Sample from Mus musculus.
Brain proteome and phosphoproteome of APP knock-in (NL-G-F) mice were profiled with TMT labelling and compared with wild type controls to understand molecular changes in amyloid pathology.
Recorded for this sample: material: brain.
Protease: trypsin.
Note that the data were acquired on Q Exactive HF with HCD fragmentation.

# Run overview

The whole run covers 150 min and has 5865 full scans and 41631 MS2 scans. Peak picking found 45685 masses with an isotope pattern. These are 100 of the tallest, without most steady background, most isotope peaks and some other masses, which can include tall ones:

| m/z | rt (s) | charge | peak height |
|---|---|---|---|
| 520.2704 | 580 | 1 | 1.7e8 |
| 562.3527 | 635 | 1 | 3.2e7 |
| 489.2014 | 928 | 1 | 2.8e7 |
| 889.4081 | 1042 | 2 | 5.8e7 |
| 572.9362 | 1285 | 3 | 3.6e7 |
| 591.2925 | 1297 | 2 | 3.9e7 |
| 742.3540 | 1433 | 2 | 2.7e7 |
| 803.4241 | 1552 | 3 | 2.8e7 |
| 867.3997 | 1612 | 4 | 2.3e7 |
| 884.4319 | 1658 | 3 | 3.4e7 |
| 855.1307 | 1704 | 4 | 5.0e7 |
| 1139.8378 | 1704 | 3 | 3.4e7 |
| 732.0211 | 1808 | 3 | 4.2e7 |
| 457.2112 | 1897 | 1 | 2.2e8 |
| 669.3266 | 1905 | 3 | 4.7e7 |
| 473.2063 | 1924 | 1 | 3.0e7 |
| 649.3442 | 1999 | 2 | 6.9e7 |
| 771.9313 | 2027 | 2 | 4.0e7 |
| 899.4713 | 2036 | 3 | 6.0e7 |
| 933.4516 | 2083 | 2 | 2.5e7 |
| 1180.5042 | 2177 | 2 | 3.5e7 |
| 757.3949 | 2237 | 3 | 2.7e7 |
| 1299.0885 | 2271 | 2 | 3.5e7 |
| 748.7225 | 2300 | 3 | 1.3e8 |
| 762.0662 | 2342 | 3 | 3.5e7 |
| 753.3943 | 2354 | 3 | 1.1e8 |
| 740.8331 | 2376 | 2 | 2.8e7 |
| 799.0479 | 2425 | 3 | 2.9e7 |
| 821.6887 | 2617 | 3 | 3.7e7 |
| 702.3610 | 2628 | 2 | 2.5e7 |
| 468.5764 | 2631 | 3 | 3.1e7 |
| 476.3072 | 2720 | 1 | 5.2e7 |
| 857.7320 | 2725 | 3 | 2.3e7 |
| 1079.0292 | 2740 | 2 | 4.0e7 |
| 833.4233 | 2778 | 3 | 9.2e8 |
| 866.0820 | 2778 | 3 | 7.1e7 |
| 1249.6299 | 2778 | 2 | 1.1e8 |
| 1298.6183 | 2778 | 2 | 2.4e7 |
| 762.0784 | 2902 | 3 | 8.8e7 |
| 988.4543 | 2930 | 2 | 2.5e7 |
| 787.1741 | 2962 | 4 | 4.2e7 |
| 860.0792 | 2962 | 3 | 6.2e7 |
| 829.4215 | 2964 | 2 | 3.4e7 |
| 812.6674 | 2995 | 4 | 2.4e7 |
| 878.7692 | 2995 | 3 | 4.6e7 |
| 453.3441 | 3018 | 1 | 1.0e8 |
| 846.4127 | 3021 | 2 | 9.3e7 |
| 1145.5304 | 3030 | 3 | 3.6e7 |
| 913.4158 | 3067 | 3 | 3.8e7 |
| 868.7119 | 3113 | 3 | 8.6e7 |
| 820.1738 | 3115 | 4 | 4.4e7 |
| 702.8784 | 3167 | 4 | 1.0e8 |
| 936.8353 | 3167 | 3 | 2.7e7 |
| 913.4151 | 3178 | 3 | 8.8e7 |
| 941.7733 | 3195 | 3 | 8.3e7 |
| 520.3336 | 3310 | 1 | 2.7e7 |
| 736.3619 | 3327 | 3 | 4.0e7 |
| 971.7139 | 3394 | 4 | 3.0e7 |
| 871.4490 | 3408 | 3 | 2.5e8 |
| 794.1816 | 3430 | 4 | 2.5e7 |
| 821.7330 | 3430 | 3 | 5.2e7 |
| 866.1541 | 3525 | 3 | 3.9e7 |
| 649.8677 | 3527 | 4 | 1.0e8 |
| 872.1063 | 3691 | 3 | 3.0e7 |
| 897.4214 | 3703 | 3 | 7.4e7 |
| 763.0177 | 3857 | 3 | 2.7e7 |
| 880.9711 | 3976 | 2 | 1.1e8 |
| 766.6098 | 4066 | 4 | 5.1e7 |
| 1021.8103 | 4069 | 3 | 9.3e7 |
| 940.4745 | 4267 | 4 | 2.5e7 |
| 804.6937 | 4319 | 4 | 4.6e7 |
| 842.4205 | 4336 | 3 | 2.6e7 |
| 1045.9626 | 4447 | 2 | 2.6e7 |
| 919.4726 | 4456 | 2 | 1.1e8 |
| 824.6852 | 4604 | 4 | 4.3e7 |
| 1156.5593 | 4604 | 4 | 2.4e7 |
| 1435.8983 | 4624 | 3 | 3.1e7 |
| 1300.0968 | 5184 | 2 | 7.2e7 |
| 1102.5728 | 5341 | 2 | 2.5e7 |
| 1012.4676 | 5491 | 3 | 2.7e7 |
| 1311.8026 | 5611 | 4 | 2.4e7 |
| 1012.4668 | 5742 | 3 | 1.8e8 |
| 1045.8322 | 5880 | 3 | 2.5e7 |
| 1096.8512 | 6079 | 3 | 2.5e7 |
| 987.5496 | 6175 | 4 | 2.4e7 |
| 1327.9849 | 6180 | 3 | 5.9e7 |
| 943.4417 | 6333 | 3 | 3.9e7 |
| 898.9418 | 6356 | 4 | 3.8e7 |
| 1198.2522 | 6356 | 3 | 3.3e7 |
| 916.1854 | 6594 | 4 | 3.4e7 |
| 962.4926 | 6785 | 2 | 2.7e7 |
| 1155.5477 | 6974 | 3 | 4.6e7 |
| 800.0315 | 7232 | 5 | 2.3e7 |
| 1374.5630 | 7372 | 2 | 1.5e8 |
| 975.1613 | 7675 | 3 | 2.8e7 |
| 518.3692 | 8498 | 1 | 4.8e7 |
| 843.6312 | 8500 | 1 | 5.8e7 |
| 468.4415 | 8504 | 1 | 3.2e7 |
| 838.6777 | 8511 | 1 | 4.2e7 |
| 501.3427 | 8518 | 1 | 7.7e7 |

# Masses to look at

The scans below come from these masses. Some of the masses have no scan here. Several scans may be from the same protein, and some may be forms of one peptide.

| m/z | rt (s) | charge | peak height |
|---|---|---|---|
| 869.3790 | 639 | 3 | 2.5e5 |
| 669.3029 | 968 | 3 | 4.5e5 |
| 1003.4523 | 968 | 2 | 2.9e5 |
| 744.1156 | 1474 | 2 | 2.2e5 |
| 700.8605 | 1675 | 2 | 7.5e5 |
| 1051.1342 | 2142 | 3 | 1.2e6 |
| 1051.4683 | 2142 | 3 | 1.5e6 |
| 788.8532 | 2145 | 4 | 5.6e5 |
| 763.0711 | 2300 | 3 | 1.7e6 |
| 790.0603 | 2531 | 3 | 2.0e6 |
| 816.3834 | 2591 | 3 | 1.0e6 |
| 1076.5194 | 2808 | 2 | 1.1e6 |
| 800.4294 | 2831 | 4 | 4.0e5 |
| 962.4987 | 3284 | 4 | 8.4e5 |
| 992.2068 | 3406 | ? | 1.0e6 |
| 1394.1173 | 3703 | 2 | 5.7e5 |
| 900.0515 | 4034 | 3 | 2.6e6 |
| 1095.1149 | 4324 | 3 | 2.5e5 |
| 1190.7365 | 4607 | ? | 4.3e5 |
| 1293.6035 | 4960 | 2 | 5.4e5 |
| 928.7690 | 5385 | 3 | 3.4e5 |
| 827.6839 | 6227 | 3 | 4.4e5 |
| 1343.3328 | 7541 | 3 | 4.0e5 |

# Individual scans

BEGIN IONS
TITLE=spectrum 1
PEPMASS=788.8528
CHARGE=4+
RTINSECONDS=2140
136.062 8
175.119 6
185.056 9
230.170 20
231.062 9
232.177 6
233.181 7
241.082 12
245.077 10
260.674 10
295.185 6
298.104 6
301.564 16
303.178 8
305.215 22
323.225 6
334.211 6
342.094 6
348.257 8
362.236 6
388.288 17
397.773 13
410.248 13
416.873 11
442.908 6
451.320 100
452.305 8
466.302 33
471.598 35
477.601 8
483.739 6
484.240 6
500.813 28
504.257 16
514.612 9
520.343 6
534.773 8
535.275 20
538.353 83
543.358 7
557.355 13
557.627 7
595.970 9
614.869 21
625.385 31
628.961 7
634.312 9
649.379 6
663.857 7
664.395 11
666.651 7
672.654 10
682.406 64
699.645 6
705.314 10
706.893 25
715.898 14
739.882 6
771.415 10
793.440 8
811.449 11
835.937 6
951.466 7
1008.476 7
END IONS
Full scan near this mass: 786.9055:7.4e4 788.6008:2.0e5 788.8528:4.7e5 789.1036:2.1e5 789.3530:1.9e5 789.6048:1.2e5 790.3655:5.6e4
Matched peaks:
451.320 y1
538.353 y2
625.385 y3
682.406 y4
811.449 y5
362.236 b1
397.773 b2++
466.302 b3++
663.857 b6++
442.908 b6+++
520.343 y2-H2O
260.674 y2-H2O++
664.395 y4-H2O
793.440 y5-H2O
500.813 b4-H3PO4++
557.355 b5-H3PO4++
614.869 b6-H3PO4++
231.062 int. DD
245.077 int. DE
305.215 intact tag
Leading candidate: [TMTpro]-GK[TMTpro]HS[Phospho]LDS[Phospho]DEEDDDEEGSSK[TMTpro] selected as M+1 (98%)
Source protein: CD2 antigen cytoplasmic tail-binding protein 2 (Cd2bp2, Q9CWK3)

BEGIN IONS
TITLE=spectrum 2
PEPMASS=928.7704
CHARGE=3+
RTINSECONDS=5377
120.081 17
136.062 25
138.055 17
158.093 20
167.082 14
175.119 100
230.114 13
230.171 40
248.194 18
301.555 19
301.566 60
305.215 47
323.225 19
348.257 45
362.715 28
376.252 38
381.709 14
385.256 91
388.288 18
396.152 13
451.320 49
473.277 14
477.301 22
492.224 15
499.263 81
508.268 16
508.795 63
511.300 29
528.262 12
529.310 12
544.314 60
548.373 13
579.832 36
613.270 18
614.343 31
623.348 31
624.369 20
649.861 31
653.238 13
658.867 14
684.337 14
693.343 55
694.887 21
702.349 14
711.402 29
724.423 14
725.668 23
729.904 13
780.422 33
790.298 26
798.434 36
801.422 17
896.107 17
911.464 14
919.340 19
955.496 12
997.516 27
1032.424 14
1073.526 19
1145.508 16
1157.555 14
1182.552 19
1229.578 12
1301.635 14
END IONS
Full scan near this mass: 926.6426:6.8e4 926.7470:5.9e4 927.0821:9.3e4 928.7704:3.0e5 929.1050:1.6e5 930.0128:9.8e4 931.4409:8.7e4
Matched peaks:
175.119 y1
385.256 y3
376.252 b1
477.301 b2
624.369 b3
711.402 b4
798.434 b5
1073.526 b8
1301.635 b10
158.093 y1-NH3
511.300 y5-H3PO4
724.423 y7-H3PO4
362.715 y7-H3PO4++
997.516 y10-H3PO4
499.263 y10-H3PO4++
693.343 y14-H3PO4++
780.422 b5-H2O
911.464 b6-H2O
348.257 a1
896.107 prec-H3PO4+++
120.081 immonium F
305.215 intact tag
Leading candidate: [TMTpro]-ATFSSMSGLDSVSDSGEGRGS[Phospho]PLR (98%)
Source protein: LIM domain only 7 (Lmo7, A0AAQ4VMW3)

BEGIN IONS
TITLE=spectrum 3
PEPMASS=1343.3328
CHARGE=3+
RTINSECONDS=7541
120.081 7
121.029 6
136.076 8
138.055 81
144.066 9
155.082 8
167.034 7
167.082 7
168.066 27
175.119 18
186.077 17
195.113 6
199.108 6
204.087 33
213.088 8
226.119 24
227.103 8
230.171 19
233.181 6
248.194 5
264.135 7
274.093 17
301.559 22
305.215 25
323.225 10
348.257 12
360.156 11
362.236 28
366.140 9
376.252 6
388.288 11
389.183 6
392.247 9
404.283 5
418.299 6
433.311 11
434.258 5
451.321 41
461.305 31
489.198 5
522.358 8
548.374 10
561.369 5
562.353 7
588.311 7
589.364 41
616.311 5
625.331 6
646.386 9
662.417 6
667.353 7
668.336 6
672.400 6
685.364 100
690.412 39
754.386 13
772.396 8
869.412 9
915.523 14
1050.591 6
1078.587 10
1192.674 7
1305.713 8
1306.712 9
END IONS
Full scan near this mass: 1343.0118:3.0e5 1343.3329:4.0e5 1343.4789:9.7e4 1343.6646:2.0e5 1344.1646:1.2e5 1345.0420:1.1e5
Matched peaks:
175.119 y1
588.311 y5
685.364 y6
362.236 b1
461.305 b2
589.364 b3
690.412 b4
915.523 b6
1078.587 b7
1305.713 b9
667.353 y6-H2O
668.336 y6-NH3
754.386 y7-H3PO4
869.412 y8-H3PO4
672.400 b4-H2O
433.311 a2
561.369 a3
662.417 a4
1050.591 a7
360.156 int. PFD
389.183 int. PQY
489.198 int. PFDE
616.311 int. PQYLN
120.081 immonium F
136.076 immonium Y
305.215 intact tag
1306.712 b9 iso1
Leading candidate: [TMTpro]-GVQTPQYLNPFDEPETFVM[Oxidation]IK[TMTpro]DS[Phospho]PPQSTR selected as M+2 (85%); another sequence or form (15%)
Source protein: EH domain-binding protein 1 (Ehbp1, Q69ZW3)

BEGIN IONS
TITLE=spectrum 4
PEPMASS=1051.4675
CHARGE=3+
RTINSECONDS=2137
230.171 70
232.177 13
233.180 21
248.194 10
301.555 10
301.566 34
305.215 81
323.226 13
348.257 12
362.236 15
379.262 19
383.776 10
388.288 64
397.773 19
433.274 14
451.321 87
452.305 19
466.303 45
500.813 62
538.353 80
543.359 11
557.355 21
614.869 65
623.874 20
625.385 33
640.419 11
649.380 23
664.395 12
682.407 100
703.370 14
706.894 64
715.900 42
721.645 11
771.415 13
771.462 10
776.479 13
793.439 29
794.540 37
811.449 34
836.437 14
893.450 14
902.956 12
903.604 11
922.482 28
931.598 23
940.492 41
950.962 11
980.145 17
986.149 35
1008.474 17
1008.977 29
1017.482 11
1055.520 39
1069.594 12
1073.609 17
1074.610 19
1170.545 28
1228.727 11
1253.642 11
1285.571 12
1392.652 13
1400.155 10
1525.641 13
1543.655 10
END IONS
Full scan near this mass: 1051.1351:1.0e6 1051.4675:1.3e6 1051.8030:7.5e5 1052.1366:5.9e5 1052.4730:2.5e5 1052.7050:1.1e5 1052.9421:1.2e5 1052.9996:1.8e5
Matched peaks:
451.321 y1
538.353 y2
625.385 y3
682.407 y4
811.449 y5
940.492 y6
1055.520 y7
1170.545 y8
1285.571 y9
1543.655 y11
362.236 b1
794.540 b2
397.773 b2++
931.598 b3
466.303 b3++
664.395 y4-H2O
793.439 y5-H2O
922.482 y6-H2O
1525.641 y11-H2O
500.813 b4-H3PO4++
557.355 b5-H3PO4++
1228.727 b6-H3PO4
614.869 b6-H3PO4++
903.604 a3
305.215 intact tag
Leading candidate: [TMTpro]-GK[TMTpro]HS[Phospho]LDS[Phospho]DEEDDDEEGSSK[TMTpro] selected as M+1 (99%)
Source protein: CD2 antigen cytoplasmic tail-binding protein 2 (Cd2bp2, Q9CWK3)

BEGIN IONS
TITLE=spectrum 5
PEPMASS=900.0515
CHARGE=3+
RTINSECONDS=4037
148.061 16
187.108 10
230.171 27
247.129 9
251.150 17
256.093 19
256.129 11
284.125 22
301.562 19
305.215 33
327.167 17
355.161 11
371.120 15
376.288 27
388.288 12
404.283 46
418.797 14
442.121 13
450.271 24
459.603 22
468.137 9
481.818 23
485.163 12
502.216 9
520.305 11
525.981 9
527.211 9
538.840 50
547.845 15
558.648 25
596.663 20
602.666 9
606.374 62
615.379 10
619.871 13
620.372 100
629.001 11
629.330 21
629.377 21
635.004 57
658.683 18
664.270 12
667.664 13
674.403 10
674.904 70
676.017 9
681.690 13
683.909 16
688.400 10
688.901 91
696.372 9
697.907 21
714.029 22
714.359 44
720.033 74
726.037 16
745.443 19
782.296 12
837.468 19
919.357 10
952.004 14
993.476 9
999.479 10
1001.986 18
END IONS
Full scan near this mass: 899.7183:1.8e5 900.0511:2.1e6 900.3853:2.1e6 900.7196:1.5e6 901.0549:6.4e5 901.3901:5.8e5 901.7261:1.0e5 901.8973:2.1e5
Matched peaks:
148.061 y1
247.129 y2
404.283 b1
418.797 b2++
502.216 y5-H3PO4
481.818 b4-H3PO4++
538.840 b5-H3PO4++
620.372 b6-H3PO4++
688.901 b7-H3PO4++
745.443 b8-H3PO4++
376.288 a1
305.215 intact tag
Leading candidate: [TMTpro]-VK[TMTpro]GS[Phospho]NYHLS[Phospho]DNDAS[Phospho]DVE (70%); another sequence or form (30%)
Source protein: Proton myo-inositol cotransporter (Slc2a13, Q3UHK1), if the peptide is right

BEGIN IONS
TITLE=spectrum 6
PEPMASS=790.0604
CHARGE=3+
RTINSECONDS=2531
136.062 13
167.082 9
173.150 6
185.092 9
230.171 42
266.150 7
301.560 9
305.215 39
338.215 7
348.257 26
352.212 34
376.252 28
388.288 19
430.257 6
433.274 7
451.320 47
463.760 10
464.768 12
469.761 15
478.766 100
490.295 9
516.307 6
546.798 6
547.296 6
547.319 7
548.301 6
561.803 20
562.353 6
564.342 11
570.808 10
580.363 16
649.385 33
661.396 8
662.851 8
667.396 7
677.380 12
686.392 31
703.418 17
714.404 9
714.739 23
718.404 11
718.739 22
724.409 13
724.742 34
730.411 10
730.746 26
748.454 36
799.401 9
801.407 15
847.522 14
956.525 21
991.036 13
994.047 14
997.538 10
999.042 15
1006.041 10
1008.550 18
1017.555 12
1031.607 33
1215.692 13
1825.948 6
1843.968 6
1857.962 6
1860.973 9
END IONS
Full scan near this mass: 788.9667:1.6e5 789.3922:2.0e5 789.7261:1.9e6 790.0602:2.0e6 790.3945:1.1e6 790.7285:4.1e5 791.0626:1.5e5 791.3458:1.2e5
Matched peaks:
451.320 y1
580.363 y2
376.252 b1
433.274 b2
490.295 b3
547.319 b4
703.418 b5
352.212 b5++
562.353 y2-H2O
649.385 y3-H3PO4
748.454 y4-H3PO4
847.522 y5-H3PO4
1031.607 y7-H3PO4
516.307 y7-H3PO4++
1215.692 y9-H3PO4
686.392 b5-NH3
956.525 b8-H3PO4
478.766 b8-H3PO4++
570.808 b10-H3PO4++
662.851 b12-H3PO4++
348.257 a1
167.082 int. PS-H2O
185.092 int. PS
305.215 intact tag
Leading candidate: [TMTpro]-AGGGRPSS[Phospho]PSPSVVS[Phospho]EK[TMTpro] selected as M+1 (90%); [TMTpro]-AGGGRPS[Phospho]SPSPSVVS[Phospho]EK[TMTpro] selected as M+1 (5%)
Source protein: Calcium-dependent secretion activator 1 (Cadps, Q80TJ1)

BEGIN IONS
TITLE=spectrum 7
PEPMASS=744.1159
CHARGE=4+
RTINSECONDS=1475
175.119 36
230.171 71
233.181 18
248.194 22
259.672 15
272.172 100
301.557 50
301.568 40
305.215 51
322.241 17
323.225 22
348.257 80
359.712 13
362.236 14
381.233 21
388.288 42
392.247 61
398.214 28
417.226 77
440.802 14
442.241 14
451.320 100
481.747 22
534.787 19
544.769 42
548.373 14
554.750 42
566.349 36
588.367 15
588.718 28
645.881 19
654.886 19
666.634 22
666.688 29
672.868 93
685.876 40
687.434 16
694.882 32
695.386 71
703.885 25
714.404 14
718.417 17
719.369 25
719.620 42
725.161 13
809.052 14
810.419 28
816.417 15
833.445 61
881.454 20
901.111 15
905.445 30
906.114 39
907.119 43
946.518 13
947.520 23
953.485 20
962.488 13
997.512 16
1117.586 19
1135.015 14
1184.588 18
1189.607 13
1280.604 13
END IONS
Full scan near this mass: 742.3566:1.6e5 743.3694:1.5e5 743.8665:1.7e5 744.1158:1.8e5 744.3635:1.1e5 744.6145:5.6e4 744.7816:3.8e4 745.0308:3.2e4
Matched peaks:
451.320 y1
566.349 y2
695.386 y3
810.419 y4
881.454 y5
714.404 y8++
362.236 b1
259.672 b2++
718.417 b4
359.712 b4++
833.445 b5
417.226 b5++
962.488 b6
481.747 b6++
816.417 b5-NH3
544.769 b8-H3PO4++
997.512 b14-H3PO4++
719.369 prec-H3PO4++++
305.215 intact tag
719.620 prec-H3PO4++++ iso1
Leading candidate: [TMTpro]-GRAEDEGS[Phospho]TEEGGK[TMTpro]ADEDK[TMTpro] selected as M+1 (95%)
Source protein: Transcription elongation factor A protein-like 5 (Tceal5, Q8CCT4)

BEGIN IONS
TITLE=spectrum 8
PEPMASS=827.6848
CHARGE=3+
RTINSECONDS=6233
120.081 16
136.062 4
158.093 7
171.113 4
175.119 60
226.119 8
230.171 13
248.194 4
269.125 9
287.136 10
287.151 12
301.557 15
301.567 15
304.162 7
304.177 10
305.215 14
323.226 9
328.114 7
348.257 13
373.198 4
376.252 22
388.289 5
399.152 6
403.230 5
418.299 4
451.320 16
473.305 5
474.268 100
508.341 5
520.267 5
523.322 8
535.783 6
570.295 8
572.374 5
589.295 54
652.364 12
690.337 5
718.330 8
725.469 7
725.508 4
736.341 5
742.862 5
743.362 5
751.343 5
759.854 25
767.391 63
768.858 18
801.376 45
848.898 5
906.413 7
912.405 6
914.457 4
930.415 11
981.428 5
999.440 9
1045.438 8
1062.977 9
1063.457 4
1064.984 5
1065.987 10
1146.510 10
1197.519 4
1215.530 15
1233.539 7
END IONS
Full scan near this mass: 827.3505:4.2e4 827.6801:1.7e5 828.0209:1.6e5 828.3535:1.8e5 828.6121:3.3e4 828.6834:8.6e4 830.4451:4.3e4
Matched peaks:
175.119 y1
304.162 y2
403.230 y3
474.268 y4
589.295 y5
801.376 y7
930.415 y8
376.252 b1
523.322 b2
652.364 b3
767.391 b4
914.457 b5
535.783 b6++
158.093 y1-NH3
287.136 y2-NH3
912.405 y8-H2O
999.440 y9-H3PO4
1146.510 y10-H3PO4
570.295 b7-H3PO4++
348.257 a1
171.113 int. AV
304.177 int. FR
328.114 int. PDD
399.152 int. PDDA
120.081 immonium F
305.215 intact tag
Leading candidate: [TMTpro]-AFEDFRS[Phospho]FS[Phospho]EPDDAVER (99%)
Source protein: LIM domain only 7 (Lmo7, A0AAQ4VMW3)

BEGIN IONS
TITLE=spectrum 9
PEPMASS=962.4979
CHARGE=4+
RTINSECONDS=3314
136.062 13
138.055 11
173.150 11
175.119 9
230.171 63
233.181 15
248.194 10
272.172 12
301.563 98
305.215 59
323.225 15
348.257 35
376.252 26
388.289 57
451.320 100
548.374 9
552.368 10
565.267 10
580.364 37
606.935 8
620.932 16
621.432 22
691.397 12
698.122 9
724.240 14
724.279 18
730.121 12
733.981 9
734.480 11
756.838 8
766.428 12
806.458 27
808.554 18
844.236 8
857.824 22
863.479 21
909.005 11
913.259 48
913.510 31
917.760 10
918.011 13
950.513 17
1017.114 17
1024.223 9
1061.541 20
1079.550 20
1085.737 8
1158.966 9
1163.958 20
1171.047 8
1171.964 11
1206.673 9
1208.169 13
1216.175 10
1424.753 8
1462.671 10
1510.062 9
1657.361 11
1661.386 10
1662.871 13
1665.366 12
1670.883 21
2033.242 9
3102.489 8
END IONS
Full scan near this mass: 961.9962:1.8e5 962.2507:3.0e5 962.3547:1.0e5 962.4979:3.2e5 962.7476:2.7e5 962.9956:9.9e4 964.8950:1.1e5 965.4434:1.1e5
Matched peaks:
451.320 y1
580.364 y2
806.458 y4
863.479 y5
950.513 y6
1079.550 y7
376.252 b1
808.554 b2
620.932 b3++
733.981 b5++
730.121 b9+++
691.397 y3-H2O
1061.541 y7-H2O
348.257 a1
305.215 intact tag
621.432 b3++ iso1
734.480 b5++ iso1
Leading candidate: [TMTpro]-AK[TMTpro]K[TMTpro]PESSK[TMTpro]DS[Phospho]S[Phospho]EDESGPEEK[TMTpro] selected as M+2 (20%); [TMTpro]-AK[TMTpro]K[TMTpro]PESS[Phospho]K[TMTpro]DS[Phospho]SEDESGPEEK[TMTpro] selected as M+2 (20%); [TMTpro]-AK[TMTpro]K[TMTpro]PESS[Phospho]K[TMTpro]DSS[Phospho]EDESGPEEK[TMTpro] selected as M+2 (15%); [TMTpro]-AK[TMTpro]K[TMTpro]PES[Phospho]S[Phospho]K[TMTpro]DSSEDESGPEEK[TMTpro] selected as M+2 (15%); another sequence or form (30%)
Source protein: ADP-ribose glycohydrolase MACROD2 (Macrod2, Q3UYG8), if the peptide is right

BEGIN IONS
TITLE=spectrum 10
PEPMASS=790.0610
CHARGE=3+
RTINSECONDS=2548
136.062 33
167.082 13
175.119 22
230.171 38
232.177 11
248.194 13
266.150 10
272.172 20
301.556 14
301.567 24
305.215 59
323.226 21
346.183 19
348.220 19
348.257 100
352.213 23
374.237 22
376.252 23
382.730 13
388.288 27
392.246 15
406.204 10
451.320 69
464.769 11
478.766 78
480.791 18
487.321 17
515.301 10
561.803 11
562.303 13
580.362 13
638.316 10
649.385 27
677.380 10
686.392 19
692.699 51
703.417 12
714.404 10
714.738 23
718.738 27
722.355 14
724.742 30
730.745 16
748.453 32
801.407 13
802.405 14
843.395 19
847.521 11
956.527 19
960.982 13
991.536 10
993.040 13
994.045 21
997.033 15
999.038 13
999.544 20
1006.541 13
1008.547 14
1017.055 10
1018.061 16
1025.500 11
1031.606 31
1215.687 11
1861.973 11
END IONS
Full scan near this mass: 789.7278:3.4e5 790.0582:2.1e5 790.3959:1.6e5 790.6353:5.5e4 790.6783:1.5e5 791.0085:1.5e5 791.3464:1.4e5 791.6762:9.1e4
Matched peaks:
451.320 y1
580.362 y2
376.252 b1
703.417 b5
352.213 b5++
649.385 y3-H3PO4
748.453 y4-H3PO4
847.521 y5-H3PO4
1031.606 y7-H3PO4
1215.687 y9-H3PO4
686.392 b5-NH3
956.527 b8-H3PO4
478.766 b8-H3PO4++
348.257 a1
305.215 intact tag
Leading candidate: [TMTpro]-AGGGRPSS[Phospho]PSPSVVS[Phospho]EK[TMTpro] selected as M+1 (65%); [TMTpro]-AGGGRPS[Phospho]SPSPSVVS[Phospho]EK[TMTpro] selected as M+1 (5%); another sequence or form (30%)
Source protein: Calcium-dependent secretion activator 1 (Cadps, Q80TJ1), if the peptide is right

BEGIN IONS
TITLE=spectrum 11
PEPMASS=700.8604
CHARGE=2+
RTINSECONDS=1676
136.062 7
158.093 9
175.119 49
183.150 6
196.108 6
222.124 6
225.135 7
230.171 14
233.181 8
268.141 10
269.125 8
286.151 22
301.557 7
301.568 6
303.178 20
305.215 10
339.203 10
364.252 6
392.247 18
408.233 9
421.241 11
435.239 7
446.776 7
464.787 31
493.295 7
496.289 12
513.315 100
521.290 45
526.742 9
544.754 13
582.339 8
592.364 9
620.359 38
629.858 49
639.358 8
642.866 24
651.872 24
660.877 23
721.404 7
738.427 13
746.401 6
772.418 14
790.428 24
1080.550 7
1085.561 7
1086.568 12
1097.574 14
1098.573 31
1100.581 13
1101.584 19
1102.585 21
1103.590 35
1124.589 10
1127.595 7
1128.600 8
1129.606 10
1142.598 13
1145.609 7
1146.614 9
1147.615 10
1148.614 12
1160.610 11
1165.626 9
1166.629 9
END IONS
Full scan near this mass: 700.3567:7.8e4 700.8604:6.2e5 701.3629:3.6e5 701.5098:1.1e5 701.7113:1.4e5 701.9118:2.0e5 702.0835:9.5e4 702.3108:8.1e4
Matched peaks:
175.119 y1
303.178 y2
513.315 y4
392.247 b1
521.290 b2
620.359 b3
721.404 b4
158.093 y1-NH3
286.151 y2-NH3
496.289 y4-NH3
582.339 y5-H3PO4
790.428 b5-H3PO4
364.252 a1
493.295 a2
592.364 a3
651.872 prec-H3PO4++
339.203 int. PIQ
305.215 intact tag
Leading candidate: [TMTpro]-SEVTS[Phospho]PIQR (99%)
Source protein: Pleckstrin homology domain containing, family A member 5 (Plekha5, E9Q6H8)

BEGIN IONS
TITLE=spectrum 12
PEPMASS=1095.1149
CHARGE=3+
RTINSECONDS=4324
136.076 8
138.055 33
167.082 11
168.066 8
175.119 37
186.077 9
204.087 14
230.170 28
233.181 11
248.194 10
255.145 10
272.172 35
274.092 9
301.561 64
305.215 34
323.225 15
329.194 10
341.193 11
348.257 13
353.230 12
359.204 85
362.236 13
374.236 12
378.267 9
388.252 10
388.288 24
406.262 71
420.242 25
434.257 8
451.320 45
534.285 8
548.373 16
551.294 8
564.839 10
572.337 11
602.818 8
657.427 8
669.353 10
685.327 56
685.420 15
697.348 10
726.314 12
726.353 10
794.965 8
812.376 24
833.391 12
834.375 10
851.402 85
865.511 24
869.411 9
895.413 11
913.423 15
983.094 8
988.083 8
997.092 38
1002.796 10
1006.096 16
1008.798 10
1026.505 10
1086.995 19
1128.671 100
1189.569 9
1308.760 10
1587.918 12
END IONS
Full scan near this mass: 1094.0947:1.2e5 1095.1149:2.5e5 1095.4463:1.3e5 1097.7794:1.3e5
Matched peaks:
175.119 y1
272.172 y2
359.204 y3
685.327 y6
420.242 b1
534.285 b2
697.348 b3
812.376 b4
913.423 b5
1026.505 b6
1189.569 b7
255.145 y2-NH3
341.193 y3-H2O
851.402 y8-H3PO4
895.413 b5-H2O
669.353 a3
136.076 immonium Y
305.215 intact tag
Leading candidate: [TMTpro]-DNYDTIYTGC[Carbamidomethyl]DM[Oxidation]DRLT[Phospho]PS[Phospho]PNDSPR (80%); [TMTpro]-DNYDTIYT[Phospho]GC[Carbamidomethyl]DM[Oxidation]DRLTPS[Phospho]PNDSPR (10%)
Source protein: T-box brain protein 1 (Tbr1, Q64336)

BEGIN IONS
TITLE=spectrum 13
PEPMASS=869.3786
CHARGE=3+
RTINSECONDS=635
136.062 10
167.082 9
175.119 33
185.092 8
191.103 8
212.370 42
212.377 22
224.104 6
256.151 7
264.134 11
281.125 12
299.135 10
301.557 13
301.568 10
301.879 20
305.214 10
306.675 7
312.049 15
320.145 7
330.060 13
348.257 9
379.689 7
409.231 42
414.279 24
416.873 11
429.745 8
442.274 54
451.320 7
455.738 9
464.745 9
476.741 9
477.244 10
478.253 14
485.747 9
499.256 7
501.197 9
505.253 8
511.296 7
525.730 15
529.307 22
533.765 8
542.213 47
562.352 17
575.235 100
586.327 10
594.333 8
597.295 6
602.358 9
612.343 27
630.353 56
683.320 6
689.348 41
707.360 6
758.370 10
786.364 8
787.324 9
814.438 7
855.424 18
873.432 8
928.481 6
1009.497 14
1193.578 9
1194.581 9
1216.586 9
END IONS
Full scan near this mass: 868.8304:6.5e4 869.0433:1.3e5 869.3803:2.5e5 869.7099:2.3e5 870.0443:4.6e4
Matched peaks:
175.119 y1
409.231 y3
787.324 y6
442.274 b1
529.307 b2
630.353 b3
814.438 b5
928.481 b6
464.745 b6++
1216.586 b9
478.253 y4-H3PO4
689.348 y6-H3PO4
525.730 y9-H3PO4++
511.296 b2-H2O
256.151 b2-H2O++
612.343 b3-H2O
306.675 b3-H2O++
455.738 b6-H2O++
499.256 b7-H2O++
414.279 a1
602.358 a3
167.082 int. PS-H2O
185.092 int. PS
281.125 int. PSN-H2O
299.135 int. PSN
305.214 intact tag
Leading candidate: [TMTpro]-HSTPSNSSNPSGPPS[Phospho]PNS[Phospho]PHR selected as M+1 (40%); [TMTpro]-HSTPSNS[Phospho]SNPSGPPSPNS[Phospho]PHR selected as M+1 (30%); [TMTpro]-HSTPSNSSNPS[Phospho]GPPSPNS[Phospho]PHR selected as M+1 (25%)
Source protein: Serine/threonine-protein kinase MRCK beta (Cdc42bpb, Q7TT50)

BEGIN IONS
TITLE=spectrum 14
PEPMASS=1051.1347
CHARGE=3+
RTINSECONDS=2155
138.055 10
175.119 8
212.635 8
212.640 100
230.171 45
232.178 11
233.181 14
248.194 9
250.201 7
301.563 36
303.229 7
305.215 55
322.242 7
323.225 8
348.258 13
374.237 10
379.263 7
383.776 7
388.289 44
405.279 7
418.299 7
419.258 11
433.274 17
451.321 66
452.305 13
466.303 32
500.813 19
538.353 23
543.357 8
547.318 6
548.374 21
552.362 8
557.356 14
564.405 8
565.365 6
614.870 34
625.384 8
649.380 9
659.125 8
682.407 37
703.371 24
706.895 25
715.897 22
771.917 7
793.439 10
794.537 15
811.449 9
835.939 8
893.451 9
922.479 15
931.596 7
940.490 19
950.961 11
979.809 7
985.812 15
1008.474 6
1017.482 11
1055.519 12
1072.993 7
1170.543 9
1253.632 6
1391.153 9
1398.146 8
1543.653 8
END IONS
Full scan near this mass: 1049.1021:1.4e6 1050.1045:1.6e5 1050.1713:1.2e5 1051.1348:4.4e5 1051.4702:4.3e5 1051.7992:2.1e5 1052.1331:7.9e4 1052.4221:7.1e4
Matched peaks:
451.321 y1
538.353 y2
625.384 y3
682.407 y4
811.449 y5
940.490 y6
1055.519 y7
1170.543 y8
1543.653 y11
794.537 b2
931.596 b3
466.303 b3++
793.439 y5-H2O
922.479 y6-H2O
500.813 b4-H3PO4++
557.356 b5-H3PO4++
614.870 b6-H3PO4++
305.215 intact tag
Leading candidate: [TMTpro]-GK[TMTpro]HS[Phospho]LDS[Phospho]DEEDDDEEGSSK[TMTpro] (99%)
Source protein: CD2 antigen cytoplasmic tail-binding protein 2 (Cd2bp2, Q9CWK3)

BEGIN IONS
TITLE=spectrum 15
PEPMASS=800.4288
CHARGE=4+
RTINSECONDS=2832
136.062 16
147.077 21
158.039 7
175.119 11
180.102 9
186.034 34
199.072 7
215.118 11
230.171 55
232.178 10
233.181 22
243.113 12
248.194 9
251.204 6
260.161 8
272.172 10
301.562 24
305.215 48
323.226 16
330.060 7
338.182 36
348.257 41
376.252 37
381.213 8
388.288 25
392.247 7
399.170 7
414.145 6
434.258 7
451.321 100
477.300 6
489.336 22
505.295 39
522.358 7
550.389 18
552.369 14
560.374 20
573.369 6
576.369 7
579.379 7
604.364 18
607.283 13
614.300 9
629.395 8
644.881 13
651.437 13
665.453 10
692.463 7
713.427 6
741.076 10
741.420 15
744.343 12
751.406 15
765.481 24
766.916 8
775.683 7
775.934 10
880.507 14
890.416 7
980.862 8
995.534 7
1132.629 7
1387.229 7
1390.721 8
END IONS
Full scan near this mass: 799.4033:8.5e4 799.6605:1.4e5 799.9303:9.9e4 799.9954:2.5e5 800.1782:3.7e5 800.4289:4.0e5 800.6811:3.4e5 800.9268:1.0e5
Matched peaks:
451.321 y1
550.389 y2
651.437 y3
765.481 y4
880.507 y5
995.534 y6
376.252 b1
505.295 b2
604.364 b3
741.420 b4
644.881 b6++
766.916 b8++
348.257 a1
477.300 a2
576.369 a3
713.427 a4
775.683 prec-H3PO4++++
305.215 intact tag
775.934 prec-H3PO4++++ iso1
Leading candidate: [TMTpro]-AEVHK[TMTpro]DEDS[Phospho]AK[TMTpro]DDNTVK[TMTpro] selected as M+1 (99%)
Source protein: ADP-ribose glycohydrolase MACROD2 (Macrod2, Q3UYG8)

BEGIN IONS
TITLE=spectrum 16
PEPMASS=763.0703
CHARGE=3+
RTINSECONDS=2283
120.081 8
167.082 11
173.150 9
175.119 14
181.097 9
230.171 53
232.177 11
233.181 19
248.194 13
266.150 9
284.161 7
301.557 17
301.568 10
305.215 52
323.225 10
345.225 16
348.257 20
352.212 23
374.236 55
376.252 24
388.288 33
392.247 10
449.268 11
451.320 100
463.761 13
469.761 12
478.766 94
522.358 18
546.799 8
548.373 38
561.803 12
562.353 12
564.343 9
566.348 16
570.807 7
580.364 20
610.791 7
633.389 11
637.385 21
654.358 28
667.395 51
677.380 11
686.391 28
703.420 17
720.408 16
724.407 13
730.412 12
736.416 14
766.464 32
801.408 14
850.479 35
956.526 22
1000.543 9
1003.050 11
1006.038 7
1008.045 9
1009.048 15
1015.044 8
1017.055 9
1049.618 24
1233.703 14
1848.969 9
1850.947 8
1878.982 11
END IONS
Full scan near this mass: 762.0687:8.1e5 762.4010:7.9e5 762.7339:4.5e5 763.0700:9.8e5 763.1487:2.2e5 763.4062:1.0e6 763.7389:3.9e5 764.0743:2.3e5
Matched peaks:
451.320 y1
580.364 y2
667.395 y3
766.464 y4
1049.618 y7
1233.703 y9
376.252 b1
703.420 b5
352.212 b5++
562.353 y2-H2O
686.391 b5-NH3
956.526 b8-H3PO4
478.766 b8-H3PO4++
570.807 b10-H3PO4++
610.791 b10-H2O++
348.257 a1
730.412 prec-H3PO4+++
266.150 int. PSV-H2O
284.161 int. PSV
305.215 intact tag
Leading candidate: [TMTpro]-AGGGRPSS[Phospho]PSPSVVSEK[TMTpro] (85%); [TMTpro]-AGGGRPS[Phospho]SPSPSVVSEK[TMTpro] (15%)
Source protein: Calcium-dependent secretion activator 1 (Cadps, Q80TJ1)

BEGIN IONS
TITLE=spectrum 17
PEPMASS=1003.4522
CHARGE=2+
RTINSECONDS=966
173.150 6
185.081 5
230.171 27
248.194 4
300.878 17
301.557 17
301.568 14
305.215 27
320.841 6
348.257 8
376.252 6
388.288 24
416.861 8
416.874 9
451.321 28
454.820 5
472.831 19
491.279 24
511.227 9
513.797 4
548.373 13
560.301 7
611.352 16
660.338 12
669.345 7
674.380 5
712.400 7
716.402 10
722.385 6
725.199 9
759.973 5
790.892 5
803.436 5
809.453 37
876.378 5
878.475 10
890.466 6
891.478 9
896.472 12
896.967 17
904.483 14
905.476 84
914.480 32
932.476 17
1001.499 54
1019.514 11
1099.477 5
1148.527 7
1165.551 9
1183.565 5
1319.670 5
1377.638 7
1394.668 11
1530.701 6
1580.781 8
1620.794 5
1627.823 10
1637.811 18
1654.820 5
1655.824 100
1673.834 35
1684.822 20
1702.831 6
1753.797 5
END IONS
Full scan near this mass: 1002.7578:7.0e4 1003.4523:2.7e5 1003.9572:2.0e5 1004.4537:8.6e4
Matched peaks:
451.321 y1
611.352 y2
712.400 y3
809.453 y4
376.252 b1
491.279 b2
878.475 y5-H3PO4
560.301 b3-H3PO4
716.402 b4-H3PO4
803.436 b5-H3PO4
932.476 b6-H3PO4
1099.477 b7-H3PO4
348.257 a1
305.215 intact tag
Leading candidate: [TMTpro]-ADS[Phospho]RSES[Phospho]PTC[Carbamidomethyl]K[TMTpro] (85%); [TMTpro]-ADSRS[Phospho]ES[Phospho]PTC[Carbamidomethyl]K[TMTpro] (15%)
Source protein: FXYD domain-containing ion transport regulator 7 (Fxyd7, P59648)

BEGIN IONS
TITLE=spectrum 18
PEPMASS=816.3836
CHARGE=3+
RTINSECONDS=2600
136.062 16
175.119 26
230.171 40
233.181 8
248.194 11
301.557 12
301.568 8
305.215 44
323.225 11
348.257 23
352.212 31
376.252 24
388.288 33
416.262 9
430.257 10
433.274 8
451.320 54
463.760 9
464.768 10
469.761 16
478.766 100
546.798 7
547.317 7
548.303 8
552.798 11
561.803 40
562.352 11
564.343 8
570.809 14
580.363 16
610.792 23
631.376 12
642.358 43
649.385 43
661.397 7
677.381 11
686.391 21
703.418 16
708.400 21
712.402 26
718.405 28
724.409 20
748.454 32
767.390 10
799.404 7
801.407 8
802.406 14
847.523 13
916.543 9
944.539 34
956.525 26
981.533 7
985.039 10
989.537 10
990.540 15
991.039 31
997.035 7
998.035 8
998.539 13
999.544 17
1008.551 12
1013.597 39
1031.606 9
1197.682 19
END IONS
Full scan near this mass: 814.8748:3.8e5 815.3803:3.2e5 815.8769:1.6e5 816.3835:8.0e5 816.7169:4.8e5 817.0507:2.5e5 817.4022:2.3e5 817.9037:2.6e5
Compared with scan 16, the neutral mass is about 159.94 Da heavier. Shared peaks include that scan's b1, b5, b5++, y1 and y2.
Matched peaks:
451.320 y1
580.363 y2
376.252 b1
433.274 b2
547.317 b4
703.418 b5
352.212 b5++
562.352 y2-H2O
649.385 y3-H3PO4
748.454 y4-H3PO4
847.523 y5-H3PO4
1031.606 y7-H3PO4
686.391 b5-NH3
956.525 b8-H3PO4
478.766 b8-H3PO4++
610.792 b10-H3PO4++
348.257 a1
305.215 intact tag
Leading candidate: [TMTpro]-AGGGRPSS[Phospho]PS[Phospho]PSVVS[Phospho]EK[TMTpro] (90%); [TMTpro]-AGGGRPS[Phospho]SPS[Phospho]PSVVS[Phospho]EK[TMTpro] (10%)
Source protein: Calcium-dependent secretion activator 1 (Cadps, Q80TJ1)

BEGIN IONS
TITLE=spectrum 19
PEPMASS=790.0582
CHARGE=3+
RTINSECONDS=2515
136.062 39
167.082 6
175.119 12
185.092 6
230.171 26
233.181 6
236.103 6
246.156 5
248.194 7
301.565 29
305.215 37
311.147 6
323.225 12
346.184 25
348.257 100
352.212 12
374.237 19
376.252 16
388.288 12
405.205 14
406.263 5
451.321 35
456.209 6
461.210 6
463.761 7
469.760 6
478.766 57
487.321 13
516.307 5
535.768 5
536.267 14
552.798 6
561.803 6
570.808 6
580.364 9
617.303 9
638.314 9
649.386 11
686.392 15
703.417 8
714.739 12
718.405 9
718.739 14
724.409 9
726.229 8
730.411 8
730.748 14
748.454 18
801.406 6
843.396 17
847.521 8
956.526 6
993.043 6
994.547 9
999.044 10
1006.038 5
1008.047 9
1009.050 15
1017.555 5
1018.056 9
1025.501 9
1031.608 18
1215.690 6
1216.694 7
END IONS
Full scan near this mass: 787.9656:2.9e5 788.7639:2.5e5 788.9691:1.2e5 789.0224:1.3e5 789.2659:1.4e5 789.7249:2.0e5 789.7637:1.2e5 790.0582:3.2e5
Matched peaks:
451.321 y1
580.364 y2
376.252 b1
703.417 b5
352.212 b5++
649.386 y3-H3PO4
748.454 y4-H3PO4
847.521 y5-H3PO4
1031.608 y7-H3PO4
516.307 y7-H3PO4++
1215.690 y9-H3PO4
686.392 b5-NH3
956.526 b8-H3PO4
478.766 b8-H3PO4++
570.808 b10-H3PO4++
348.257 a1
305.215 intact tag
1216.694 y9-H3PO4 iso1
Leading candidate: [TMTpro]-AGGGRPSS[Phospho]PSPSVVS[Phospho]EK[TMTpro] selected as M+1 (75%); [TMTpro]-AGGGRPS[Phospho]SPSPSVVS[Phospho]EK[TMTpro] selected as M+1 (5%); another sequence or form (20%)
Source protein: Calcium-dependent secretion activator 1 (Cadps, Q80TJ1), if the peptide is right

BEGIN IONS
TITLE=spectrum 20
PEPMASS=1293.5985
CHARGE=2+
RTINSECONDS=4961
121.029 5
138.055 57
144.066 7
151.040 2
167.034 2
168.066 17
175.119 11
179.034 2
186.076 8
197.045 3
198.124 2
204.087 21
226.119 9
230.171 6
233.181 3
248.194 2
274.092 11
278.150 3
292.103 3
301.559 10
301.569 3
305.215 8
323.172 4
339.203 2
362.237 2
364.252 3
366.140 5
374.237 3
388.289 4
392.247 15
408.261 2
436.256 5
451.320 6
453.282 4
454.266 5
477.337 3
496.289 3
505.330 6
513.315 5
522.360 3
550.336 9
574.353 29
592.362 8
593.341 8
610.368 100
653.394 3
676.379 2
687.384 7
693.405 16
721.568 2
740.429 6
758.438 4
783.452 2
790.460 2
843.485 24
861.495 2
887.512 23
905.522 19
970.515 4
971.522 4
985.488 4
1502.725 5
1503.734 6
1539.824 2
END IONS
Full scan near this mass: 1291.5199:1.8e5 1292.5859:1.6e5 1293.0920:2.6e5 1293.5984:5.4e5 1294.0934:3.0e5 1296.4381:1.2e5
Matched peaks:
175.119 y1
513.315 y4
610.368 y5
985.488 y8
392.247 b1
505.330 b2
592.362 b3
496.289 y4-NH3
593.341 y5-NH3
693.405 y6-H3PO4
790.460 y7-H3PO4
887.512 y8-H3PO4
574.353 b3-H2O
758.438 b5-H3PO4
970.515 b7-H3PO4
1502.725 b13-H3PO4
364.252 a1
477.337 a2
198.124 int. PQ-CO
226.119 int. PQ
323.172 int. PPQ
339.203 int. PQL
436.256 int. PPQL
305.215 intact tag
971.522 b7-H3PO4 iso1
1503.734 b13-H3PO4 iso1
Leading candidate: [TMTpro]-SLSPS[Phospho]PDSSTAADPPT[Phospho]PPQLR selected as M+1 (50%); [TMTpro]-SLS[Phospho]PSPDSSTAADPPT[Phospho]PPQLR selected as M+1 (35%); [TMTpro]-SLSPSPDS[Phospho]STAADPPT[Phospho]PPQLR selected as M+1 (5%)
Source protein: Pleckstrin homology domain containing, family A member 5 (Plekha5, E9Q6H8)

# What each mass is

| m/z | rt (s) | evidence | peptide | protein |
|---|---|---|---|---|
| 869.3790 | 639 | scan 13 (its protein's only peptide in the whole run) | [TMTpro]-HSTPSNSSNPSGPPS[Phospho]PNS[Phospho]PHR selected as M+1 (site uncertain) | Cdc42bpb (rests on one peptide) |
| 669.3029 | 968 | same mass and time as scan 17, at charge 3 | [TMTpro]-ADS[Phospho]RSES[Phospho]PTC[Carbamidomethyl]K[TMTpro] (site uncertain) | Fxyd7 |
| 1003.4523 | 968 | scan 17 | [TMTpro]-ADS[Phospho]RSES[Phospho]PTC[Carbamidomethyl]K[TMTpro] (site uncertain) | Fxyd7 |
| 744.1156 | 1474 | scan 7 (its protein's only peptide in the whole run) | [TMTpro]-GRAEDEGS[Phospho]TEEGGK[TMTpro]ADEDK[TMTpro] selected as M+1 | Tceal5 (rests on one peptide) |
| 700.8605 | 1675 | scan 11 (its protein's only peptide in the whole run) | [TMTpro]-SEVTS[Phospho]PIQR | Plekha5 (rests on one peptide) |
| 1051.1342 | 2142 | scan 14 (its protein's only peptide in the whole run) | [TMTpro]-GK[TMTpro]HS[Phospho]LDS[Phospho]DEEDDDEEGSSK[TMTpro] | Cd2bp2 (rests on one peptide) |
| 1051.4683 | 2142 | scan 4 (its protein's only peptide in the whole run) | [TMTpro]-GK[TMTpro]HS[Phospho]LDS[Phospho]DEEDDDEEGSSK[TMTpro] selected as M+1 | Cd2bp2 (rests on one peptide) |
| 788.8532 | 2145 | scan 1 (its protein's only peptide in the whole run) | [TMTpro]-GK[TMTpro]HS[Phospho]LDS[Phospho]DEEDDDEEGSSK[TMTpro] selected as M+1 | Cd2bp2 (rests on one peptide) |
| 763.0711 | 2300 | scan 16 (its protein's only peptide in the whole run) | [TMTpro]-AGGGRPSS[Phospho]PSPSVVSEK[TMTpro] (site uncertain) | Cadps (rests on one peptide) |
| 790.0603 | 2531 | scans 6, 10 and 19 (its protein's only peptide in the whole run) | [TMTpro]-AGGGRPSS[Phospho]PSPSVVS[Phospho]EK[TMTpro] selected as M+1 (site uncertain) | Cadps (rests on one peptide) |
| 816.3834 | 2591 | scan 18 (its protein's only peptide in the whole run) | [TMTpro]-AGGGRPSS[Phospho]PS[Phospho]PSVVS[Phospho]EK[TMTpro] (site uncertain) | Cadps (rests on one peptide) |
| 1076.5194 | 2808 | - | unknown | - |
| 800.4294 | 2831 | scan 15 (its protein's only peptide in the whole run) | [TMTpro]-AEVHK[TMTpro]DEDS[Phospho]AK[TMTpro]DDNTVK[TMTpro] selected as M+1 | Macrod2 (rests on one peptide) |
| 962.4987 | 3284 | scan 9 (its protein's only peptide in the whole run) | [TMTpro]-AK[TMTpro]K[TMTpro]PESSK[TMTpro]DS[Phospho]S[Phospho]EDESGPEEK[TMTpro] selected as M+2 (only a guess) | Macrod2, if the peptide is right (rests on one peptide) |
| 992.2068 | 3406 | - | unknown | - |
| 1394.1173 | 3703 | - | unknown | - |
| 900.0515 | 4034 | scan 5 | [TMTpro]-VK[TMTpro]GS[Phospho]NYHLS[Phospho]DNDAS[Phospho]DVE (uncertain) | Slc2a13, if the peptide is right |
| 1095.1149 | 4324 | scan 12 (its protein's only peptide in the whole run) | [TMTpro]-DNYDTIYTGC[Carbamidomethyl]DM[Oxidation]DRLT[Phospho]PS[Phospho]PNDSPR (site uncertain) | Tbr1 (rests on one peptide) |
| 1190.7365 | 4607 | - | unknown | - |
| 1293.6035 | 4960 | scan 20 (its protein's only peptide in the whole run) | [TMTpro]-SLSPS[Phospho]PDSSTAADPPT[Phospho]PPQLR selected as M+1 (site uncertain) | Plekha5 (rests on one peptide) |
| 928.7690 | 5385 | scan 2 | [TMTpro]-ATFSSMSGLDSVSDSGEGRGS[Phospho]PLR | Lmo7 |
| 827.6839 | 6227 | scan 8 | [TMTpro]-AFEDFRS[Phospho]FS[Phospho]EPDDAVER | Lmo7 |
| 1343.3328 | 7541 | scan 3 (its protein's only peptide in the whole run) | [TMTpro]-GVQTPQYLNPFDEPETFVM[Oxidation]IK[TMTpro]DS[Phospho]PPQSTR selected as M+2 | Ehbp1 (rests on one peptide) |

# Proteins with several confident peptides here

- Scans 2 and 8: 2 peptides of LIM domain only 7 (Lmo7, A0AAQ4VMW3). These scans cover residues 480-496 and 1000-1023 of its 1713 residues.
- Scans 11 and 20: 2 peptides of Pleckstrin homology domain containing, family A member 5 (Plekha5, E9Q6H8). These scans cover residues 570-578 and 1241-1261 of its 1269 residues.